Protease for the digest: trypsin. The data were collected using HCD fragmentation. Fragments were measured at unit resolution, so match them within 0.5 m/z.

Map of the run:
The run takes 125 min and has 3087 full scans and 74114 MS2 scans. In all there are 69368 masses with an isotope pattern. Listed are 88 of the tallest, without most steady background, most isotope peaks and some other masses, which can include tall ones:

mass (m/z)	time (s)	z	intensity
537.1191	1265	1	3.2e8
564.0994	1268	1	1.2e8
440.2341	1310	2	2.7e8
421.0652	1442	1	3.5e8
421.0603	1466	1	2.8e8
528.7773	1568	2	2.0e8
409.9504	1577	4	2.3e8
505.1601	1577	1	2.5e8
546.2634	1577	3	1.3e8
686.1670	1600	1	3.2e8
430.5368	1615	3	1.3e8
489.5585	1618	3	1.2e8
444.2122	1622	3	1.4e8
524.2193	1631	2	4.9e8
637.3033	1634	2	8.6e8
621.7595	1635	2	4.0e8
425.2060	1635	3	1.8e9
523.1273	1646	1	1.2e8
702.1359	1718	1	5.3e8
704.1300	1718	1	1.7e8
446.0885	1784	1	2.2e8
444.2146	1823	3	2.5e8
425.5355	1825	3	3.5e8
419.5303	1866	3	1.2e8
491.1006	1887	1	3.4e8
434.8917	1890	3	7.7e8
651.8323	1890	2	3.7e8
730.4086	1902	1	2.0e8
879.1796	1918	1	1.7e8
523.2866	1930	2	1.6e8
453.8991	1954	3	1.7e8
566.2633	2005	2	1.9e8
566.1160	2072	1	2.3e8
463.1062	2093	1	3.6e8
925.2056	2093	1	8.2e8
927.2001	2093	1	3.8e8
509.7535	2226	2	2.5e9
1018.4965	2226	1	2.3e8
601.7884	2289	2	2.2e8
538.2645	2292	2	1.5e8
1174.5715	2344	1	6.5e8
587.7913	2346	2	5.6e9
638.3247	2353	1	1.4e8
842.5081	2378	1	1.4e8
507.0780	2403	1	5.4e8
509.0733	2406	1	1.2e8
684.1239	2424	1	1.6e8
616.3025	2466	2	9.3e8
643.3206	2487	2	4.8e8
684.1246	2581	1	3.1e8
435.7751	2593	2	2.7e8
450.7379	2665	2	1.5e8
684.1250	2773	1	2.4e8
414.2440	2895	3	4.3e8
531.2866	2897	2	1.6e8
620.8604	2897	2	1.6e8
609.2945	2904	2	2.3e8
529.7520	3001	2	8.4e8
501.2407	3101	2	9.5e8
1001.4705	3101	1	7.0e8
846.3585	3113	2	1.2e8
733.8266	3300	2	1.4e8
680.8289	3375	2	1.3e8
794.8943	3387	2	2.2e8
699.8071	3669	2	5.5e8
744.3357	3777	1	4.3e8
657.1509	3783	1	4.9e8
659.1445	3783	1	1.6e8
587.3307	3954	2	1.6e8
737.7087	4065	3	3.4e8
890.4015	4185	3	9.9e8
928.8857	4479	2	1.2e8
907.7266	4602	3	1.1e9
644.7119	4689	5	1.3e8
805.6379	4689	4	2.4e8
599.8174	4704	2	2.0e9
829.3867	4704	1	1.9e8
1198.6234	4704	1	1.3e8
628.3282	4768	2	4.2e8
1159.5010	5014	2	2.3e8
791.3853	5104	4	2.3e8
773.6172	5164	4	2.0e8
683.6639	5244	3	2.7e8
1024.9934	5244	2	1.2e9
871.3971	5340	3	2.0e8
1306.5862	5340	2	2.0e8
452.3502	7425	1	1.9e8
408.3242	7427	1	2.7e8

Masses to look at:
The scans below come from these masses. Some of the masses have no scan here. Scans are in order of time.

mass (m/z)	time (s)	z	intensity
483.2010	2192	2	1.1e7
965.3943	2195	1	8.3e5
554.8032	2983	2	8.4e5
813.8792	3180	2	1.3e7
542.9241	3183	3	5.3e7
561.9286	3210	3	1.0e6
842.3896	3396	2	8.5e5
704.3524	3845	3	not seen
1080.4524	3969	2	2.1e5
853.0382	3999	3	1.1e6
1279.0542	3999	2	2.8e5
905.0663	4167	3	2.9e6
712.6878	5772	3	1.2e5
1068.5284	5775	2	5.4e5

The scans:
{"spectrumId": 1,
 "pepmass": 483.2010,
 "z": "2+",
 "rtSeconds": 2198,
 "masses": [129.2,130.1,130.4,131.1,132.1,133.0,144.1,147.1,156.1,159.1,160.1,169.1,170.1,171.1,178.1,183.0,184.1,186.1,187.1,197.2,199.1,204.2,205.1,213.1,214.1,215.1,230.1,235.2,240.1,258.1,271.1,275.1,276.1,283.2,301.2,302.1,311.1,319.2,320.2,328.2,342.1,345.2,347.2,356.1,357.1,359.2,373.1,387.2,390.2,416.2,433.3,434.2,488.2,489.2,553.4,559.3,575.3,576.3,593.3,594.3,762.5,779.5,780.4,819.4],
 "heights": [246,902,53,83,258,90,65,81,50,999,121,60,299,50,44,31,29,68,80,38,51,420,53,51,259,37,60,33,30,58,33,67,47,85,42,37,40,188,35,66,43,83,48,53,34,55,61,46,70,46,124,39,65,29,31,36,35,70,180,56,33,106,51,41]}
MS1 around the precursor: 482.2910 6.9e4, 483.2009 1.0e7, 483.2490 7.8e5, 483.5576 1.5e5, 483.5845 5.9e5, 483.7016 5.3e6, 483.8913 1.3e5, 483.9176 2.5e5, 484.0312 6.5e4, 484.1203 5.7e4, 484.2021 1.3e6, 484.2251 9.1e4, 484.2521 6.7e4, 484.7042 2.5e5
First choice: WWC[+57.0215]NDGK
P(correct): 99%
Fragment annotation:
y1-H2O: 129.2
y1-NH3: 130.1
y1: 147.1
y2-H2O: 186.1
y2-NH3: 187.1
y2: 204.2
y3: 319.2
a2: 345.2
y4: 433.3
y4 iso1: 434.2
y5-H2O: 575.3
y5-NH3: 576.3
y5: 593.3
y5 iso1: 594.3
y6: 779.5
y6 iso1: 780.4
b6: 819.4

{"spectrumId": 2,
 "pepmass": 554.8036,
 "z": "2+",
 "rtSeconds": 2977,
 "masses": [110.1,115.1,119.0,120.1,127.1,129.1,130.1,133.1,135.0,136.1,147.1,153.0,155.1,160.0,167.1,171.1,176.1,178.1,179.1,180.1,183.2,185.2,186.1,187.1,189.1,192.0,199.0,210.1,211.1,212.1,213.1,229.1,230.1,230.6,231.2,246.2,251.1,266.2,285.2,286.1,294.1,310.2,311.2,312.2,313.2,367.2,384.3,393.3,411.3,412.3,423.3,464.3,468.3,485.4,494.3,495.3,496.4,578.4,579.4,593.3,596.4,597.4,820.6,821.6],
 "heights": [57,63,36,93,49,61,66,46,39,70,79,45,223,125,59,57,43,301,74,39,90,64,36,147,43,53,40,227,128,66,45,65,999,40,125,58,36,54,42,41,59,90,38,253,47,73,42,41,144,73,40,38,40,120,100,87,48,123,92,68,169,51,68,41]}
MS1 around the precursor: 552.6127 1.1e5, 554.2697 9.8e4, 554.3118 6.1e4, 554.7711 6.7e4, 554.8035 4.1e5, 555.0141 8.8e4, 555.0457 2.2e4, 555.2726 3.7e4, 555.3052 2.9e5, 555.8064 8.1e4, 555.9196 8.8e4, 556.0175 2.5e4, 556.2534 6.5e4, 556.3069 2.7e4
First choice: TPIVGQPSVPGG
P(correct): 99%
Fragment annotation:
y2-H2O: 115.1
y2: 133.1
a2: 171.1
b2: 199.0
y3: 230.1
b3-H2O: 294.1
b3: 312.2
b4-H2O: 393.3
b4: 411.3
b5: 468.3
b6-H2O: 578.4
b6: 596.4
b6 iso1: 597.4

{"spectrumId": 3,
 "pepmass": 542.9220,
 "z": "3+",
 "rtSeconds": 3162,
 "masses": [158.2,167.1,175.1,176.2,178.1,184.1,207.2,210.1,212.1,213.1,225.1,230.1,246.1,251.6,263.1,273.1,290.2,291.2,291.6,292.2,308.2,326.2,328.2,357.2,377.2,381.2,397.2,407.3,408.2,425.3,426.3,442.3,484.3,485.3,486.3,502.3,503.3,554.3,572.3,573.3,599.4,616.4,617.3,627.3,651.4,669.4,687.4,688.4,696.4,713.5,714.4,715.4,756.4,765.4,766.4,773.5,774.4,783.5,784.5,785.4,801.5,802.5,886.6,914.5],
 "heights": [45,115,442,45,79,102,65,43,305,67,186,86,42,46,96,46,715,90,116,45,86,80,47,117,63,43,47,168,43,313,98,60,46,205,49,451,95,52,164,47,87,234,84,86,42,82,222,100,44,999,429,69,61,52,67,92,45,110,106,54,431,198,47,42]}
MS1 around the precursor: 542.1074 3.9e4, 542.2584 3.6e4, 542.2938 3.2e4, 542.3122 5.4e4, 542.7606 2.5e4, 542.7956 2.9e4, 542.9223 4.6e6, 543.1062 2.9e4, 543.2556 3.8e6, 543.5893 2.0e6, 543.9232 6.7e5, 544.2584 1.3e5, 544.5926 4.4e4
First choice: HSTVFDNLPNPDDR
P(correct): 99%
Fragment annotation:
y1-NH3: 158.2
y1: 175.1
b2-H2O: 207.2
b2: 225.1
y4^2: 251.6
y2: 290.2
b3-H2O: 308.2
b3: 326.2
y6^2: 357.2
b4-H2O: 407.3
b4-H2O iso1: 408.2
b4: 425.3
b4 iso1: 426.3
y4-H2O: 484.3
y4: 502.3
y4 iso1: 503.3
b5: 572.3
b5 iso1: 573.3
y5-NH3: 599.4
y5: 616.4
y5 iso1: 617.3
y11^2: 651.4
b12^2 or b6-H2O: 669.4
b6: 687.4
b6 iso1: 688.4
y6-NH3: 696.4
y6: 713.5
y6 iso1: 714.4
b7: 801.5
b7 iso1: 802.5
b8: 914.5

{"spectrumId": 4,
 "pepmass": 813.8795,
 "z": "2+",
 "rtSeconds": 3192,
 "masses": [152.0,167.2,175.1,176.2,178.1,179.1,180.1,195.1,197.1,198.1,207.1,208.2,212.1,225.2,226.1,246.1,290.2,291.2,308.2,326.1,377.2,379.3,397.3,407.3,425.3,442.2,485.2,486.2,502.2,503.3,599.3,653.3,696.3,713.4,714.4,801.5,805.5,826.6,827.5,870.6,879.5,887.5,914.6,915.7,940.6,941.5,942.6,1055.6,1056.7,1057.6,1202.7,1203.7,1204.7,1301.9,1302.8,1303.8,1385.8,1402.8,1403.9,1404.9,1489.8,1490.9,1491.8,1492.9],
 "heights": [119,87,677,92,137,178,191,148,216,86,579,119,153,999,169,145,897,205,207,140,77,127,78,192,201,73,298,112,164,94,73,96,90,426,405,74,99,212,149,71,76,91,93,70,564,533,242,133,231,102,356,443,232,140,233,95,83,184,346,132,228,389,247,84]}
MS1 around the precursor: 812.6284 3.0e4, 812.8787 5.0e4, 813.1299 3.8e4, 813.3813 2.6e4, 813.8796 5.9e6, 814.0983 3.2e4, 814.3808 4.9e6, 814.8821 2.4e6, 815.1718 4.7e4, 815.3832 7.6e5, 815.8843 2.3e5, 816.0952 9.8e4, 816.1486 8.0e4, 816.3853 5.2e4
Same neutral mass as scan 3, at another charge and at about the same time. Recurring here: that scan's b3, b4, b7, b8, y1, y2, y4 and y6.
First choice: HSTVFDNLPNPDDR
P(correct): 99%
Fragment annotation:
y1: 175.1
a2: 197.1
b2-H2O: 207.1
b2: 225.2
y2: 290.2
b3-H2O: 308.2
b3: 326.1
a4: 397.3
b4-H2O: 407.3
b4: 425.3
y4-NH3: 485.2
y4-NH3 iso1: 486.2
y4: 502.2
y5-NH3: 599.3
y6-NH3: 696.3
y6: 713.4
b7: 801.5
y7: 826.6
b8: 914.6
b8 iso1: 915.7
y8: 940.6
y9: 1055.6
y10: 1202.7
y12: 1402.8
y13: 1489.8

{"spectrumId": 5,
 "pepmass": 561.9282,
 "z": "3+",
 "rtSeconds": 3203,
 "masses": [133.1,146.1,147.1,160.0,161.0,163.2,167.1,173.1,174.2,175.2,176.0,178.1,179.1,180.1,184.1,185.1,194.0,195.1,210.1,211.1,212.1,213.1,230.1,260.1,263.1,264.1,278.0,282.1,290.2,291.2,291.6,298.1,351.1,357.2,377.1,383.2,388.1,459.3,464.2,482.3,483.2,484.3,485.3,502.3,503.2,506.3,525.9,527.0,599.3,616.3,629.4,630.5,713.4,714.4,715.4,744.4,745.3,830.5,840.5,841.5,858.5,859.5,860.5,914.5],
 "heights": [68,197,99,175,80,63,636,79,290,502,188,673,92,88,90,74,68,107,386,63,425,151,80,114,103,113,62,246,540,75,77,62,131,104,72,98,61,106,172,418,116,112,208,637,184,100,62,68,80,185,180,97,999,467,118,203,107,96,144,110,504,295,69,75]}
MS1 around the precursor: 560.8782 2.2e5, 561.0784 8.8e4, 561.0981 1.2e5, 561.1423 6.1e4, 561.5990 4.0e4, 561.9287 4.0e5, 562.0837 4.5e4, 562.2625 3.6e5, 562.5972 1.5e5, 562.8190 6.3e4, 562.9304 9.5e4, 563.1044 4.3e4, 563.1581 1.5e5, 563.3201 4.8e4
First choice: H[+57.0215]STVFDNLPNPDDR
P(correct): 45%
Lower-ranked matches: [+57.0215]-HSTVFDNLPNPDDR (40%)
Fragment annotation under the best match:
a1: 167.1
y1: 175.2
b2: 282.1
y2: 290.2
y6^2: 357.2
b3: 383.2
b4-H2O: 464.2
b4: 482.3
b4 iso1: 483.2
y4-NH3: 485.3
y4: 502.3
y4 iso1: 503.2
b9-H2O^2: 525.9
y5-NH3: 599.3
y5: 616.3
b5: 629.4
b5 iso1: 630.5
y6: 713.4
y6 iso1: 714.4
b6: 744.4
b7-H2O: 840.5
b7: 858.5
b7 iso1: 859.5

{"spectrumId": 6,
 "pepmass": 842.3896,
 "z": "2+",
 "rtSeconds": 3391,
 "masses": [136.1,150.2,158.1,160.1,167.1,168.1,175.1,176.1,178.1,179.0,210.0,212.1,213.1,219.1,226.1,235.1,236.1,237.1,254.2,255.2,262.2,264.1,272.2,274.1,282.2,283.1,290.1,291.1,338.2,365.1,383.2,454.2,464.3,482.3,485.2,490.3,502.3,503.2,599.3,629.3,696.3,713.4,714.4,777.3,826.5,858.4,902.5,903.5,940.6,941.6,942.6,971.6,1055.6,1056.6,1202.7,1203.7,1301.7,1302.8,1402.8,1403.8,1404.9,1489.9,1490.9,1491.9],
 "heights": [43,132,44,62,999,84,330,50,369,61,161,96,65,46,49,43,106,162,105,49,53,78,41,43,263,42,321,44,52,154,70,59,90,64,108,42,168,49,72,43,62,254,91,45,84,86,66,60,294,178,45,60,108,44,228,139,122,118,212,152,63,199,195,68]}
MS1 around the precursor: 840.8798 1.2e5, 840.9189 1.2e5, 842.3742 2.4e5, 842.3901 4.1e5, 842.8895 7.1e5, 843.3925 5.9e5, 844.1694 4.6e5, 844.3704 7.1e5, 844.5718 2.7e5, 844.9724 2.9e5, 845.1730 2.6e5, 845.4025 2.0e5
Against scan 4, the neutral mass is about 57.02 Da heavier. Shared peaks include that scan's y4, y6, y7, y8, y9, y10, y12 and y13. Moved by the same mass: that scan's b2 to 282.2, b3 to 383.2, b4 to 482.3, b7 to 858.4, b8 to 971.6.
First choice: [+57.0215]-HSTVFDNLPNPDDR
P(correct): 55%
Lower-ranked matches: H[+57.0215]STVFDNLPNPDDR (30%)
Fragment annotation under the best match:
y1-NH3: 158.1
a1: 167.1
y1: 175.1
a2: 254.2
b2-H2O: 264.1
y2-H2O: 272.2
b2: 282.2
y2: 290.1
b3-H2O: 365.1
b3: 383.2
a4: 454.2
b4-H2O: 464.3
b4: 482.3
y4-NH3: 485.2
y4: 502.3
y4 iso1: 503.2
y5-NH3: 599.3
b5: 629.3
y6-NH3: 696.3
y6: 713.4
y6 iso1: 714.4
y7: 826.5
b7: 858.4
y8: 940.6
y8 iso1: 941.6
b8: 971.6
y9: 1055.6
y9 iso1: 1056.6
y10: 1202.7
y10 iso1: 1203.7
y11: 1301.7
y11 iso1: 1302.8
y12: 1402.8
y12 iso1: 1403.8
y13: 1489.9
y13 iso1: 1490.9

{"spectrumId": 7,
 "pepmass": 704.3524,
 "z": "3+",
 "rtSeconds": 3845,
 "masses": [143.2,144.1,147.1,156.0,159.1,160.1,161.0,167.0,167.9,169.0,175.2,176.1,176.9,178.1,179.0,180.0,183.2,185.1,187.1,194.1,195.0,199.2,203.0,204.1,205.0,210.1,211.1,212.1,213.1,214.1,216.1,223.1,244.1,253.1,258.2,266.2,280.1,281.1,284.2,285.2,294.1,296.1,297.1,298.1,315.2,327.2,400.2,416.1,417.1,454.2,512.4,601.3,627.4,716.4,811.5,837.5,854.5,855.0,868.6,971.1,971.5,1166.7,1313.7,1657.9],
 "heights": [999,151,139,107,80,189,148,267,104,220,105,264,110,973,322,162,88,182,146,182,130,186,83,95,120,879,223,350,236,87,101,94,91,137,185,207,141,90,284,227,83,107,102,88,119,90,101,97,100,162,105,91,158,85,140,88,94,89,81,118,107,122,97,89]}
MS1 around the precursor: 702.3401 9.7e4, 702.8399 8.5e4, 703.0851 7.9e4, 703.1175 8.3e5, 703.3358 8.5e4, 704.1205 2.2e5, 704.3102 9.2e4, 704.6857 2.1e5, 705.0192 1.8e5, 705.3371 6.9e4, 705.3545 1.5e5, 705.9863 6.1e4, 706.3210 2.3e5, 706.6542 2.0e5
First choice: [+57.0215]-LSQEFHSLEDKLDLDHK
P(correct): 80%
Lower-ranked matches: other (20%)
Fragment annotation:
a1: 143.2
y1: 147.1
b2: 258.2
y2-H2O: 266.2
y2: 284.2
b6^2: 400.2
y4: 512.4
y5: 627.4
y12-H2O^2: 716.4
y14-H2O^2: 854.5
y7: 868.6
y16^2: 971.1

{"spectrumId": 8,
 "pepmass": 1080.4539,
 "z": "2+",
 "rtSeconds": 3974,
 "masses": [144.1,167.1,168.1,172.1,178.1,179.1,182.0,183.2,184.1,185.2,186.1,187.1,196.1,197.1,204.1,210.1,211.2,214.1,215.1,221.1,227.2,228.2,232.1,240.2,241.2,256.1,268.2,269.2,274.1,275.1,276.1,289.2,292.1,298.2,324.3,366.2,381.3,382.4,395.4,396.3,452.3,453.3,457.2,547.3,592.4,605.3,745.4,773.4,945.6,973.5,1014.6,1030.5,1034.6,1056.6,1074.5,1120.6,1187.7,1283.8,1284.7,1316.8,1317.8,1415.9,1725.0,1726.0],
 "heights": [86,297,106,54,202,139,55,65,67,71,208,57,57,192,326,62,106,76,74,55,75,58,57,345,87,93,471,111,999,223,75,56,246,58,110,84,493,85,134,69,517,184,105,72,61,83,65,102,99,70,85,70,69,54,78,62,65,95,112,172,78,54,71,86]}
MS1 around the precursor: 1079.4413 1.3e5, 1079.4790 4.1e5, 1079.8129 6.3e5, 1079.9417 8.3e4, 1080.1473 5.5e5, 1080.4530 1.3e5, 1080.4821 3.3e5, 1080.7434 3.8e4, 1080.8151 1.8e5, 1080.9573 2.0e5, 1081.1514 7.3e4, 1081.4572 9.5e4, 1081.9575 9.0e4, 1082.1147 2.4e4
First choice: RC[+57.0215]ETPESLTLEVC[+57.0215]QC[+57.0215]DY
P(correct): 80%
Lower-ranked matches: other (20%)
Fragment annotation:
y1: 182.0
a2: 289.2
y3: 457.2
b4: 547.3
b6: 773.4
a8: 945.6
b9-H2O: 1056.6
b9: 1074.5
b10: 1187.7
b11: 1316.8
b11 iso1: 1317.8
b12: 1415.9

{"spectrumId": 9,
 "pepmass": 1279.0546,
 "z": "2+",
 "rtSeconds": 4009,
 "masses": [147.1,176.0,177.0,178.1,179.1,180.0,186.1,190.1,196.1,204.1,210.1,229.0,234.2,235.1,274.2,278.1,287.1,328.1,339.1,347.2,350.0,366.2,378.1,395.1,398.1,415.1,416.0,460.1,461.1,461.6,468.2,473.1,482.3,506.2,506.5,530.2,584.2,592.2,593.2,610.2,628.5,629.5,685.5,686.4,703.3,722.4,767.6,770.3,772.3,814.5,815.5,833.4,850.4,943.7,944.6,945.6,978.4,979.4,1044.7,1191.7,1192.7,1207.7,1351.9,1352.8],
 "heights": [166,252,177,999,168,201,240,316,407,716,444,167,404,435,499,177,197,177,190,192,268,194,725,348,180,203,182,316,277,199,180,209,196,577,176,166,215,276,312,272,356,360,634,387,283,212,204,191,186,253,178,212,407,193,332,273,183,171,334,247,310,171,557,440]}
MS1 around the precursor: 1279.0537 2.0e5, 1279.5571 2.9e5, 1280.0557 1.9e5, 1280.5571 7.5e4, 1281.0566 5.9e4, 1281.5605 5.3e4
First choice: [+57.0215]-C[+57.0215]C[+57.0215]QSQEQEVC[+57.0215]FTEEGPALISK
P(correct): 90%
Fragment annotation:
y1: 147.1
a1: 190.1
y2: 234.2
y3: 347.2
a2: 350.0
b2: 378.1
b3: 506.2
b4: 593.2
y6: 628.5
y7: 685.5
b5-H2O: 703.3
y8: 814.5
b6-NH3: 833.4
b6: 850.4
y9: 943.7
b7: 978.4
y10: 1044.7
y11: 1191.7
y12: 1351.9
y12 iso1: 1352.8

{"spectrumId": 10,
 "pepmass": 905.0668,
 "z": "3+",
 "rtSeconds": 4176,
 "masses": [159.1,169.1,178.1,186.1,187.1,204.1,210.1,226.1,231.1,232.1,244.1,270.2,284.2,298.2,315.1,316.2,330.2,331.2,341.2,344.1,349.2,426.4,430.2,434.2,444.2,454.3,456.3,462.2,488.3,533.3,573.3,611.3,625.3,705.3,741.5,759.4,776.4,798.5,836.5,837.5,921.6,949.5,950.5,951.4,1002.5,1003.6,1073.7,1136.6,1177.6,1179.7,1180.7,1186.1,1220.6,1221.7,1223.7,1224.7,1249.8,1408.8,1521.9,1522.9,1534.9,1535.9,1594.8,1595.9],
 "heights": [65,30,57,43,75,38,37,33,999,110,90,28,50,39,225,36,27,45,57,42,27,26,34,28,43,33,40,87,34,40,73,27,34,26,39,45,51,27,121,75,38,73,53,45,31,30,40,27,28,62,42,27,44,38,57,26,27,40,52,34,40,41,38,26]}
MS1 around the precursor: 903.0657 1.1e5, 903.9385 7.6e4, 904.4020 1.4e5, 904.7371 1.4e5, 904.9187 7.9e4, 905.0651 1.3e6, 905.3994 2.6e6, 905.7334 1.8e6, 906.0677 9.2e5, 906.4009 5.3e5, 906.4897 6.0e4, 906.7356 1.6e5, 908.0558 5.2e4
First choice: ADQFANEWGQSGKDPNHFGPADLPD
P(correct): 90%
Fragment annotation:
b2-H2O: 169.1
b2: 187.1
y2: 231.1
b3-NH3: 298.2
b3: 315.1
y3: 344.1
b4-H2O: 444.2
b4: 462.2
b5: 533.3
b7: 776.4
y11: 1179.7
y11 iso1: 1180.7

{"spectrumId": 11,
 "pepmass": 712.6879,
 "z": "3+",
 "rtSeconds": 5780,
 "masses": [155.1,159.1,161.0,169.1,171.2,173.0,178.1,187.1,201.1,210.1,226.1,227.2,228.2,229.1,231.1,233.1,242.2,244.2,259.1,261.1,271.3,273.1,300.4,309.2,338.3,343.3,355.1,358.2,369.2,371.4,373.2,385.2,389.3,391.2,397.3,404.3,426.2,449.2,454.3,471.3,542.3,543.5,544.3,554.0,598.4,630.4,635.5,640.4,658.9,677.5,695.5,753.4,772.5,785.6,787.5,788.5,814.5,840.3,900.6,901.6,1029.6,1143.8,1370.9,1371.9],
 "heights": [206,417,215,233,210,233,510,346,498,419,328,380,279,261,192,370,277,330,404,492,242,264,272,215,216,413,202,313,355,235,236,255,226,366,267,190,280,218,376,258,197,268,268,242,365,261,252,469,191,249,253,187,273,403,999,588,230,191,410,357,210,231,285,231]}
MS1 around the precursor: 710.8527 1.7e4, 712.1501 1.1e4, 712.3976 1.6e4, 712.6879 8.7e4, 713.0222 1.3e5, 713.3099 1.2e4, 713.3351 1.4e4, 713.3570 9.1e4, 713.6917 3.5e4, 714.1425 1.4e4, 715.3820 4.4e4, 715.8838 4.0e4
First choice: KDPEGLFLQDNIVAEFSVD
P(correct): 90%
Fragment annotation:
b3^2: 171.2
b2-H2O: 226.1
y2: 233.1
b2: 244.2
y4-H2O: 449.2
b6: 640.4
b7: 787.5
b7 iso1: 788.5
b8: 900.6
b10: 1143.8
b12: 1370.9
b12 iso1: 1371.9

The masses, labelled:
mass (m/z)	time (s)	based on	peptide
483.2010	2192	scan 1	WWC[+57.0215]NDGK
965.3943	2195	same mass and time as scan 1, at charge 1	WWC[+57.0215]NDGK
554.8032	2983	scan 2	TPIVGQPSVPGG
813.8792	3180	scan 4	HSTVFDNLPNPDDR
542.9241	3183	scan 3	HSTVFDNLPNPDDR
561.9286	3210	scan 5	H[+57.0215]STVFDNLPNPDDR (site uncertain)
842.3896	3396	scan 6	[+57.0215]-HSTVFDNLPNPDDR (site uncertain)
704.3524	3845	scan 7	[+57.0215]-LSQEFHSLEDKLDLDHK (uncertain)
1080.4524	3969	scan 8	RC[+57.0215]ETPESLTLEVC[+57.0215]QC[+57.0215]DY (uncertain)
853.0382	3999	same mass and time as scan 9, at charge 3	[+57.0215]-C[+57.0215]C[+57.0215]QSQEQEVC[+57.0215]FTEEGPALISK
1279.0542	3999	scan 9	[+57.0215]-C[+57.0215]C[+57.0215]QSQEQEVC[+57.0215]FTEEGPALISK
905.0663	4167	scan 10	ADQFANEWGQSGKDPNHFGPADLPD
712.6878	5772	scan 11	KDPEGLFLQDNIVAEFSVD
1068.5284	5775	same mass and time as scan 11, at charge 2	KDPEGLFLQDNIVAEFSVD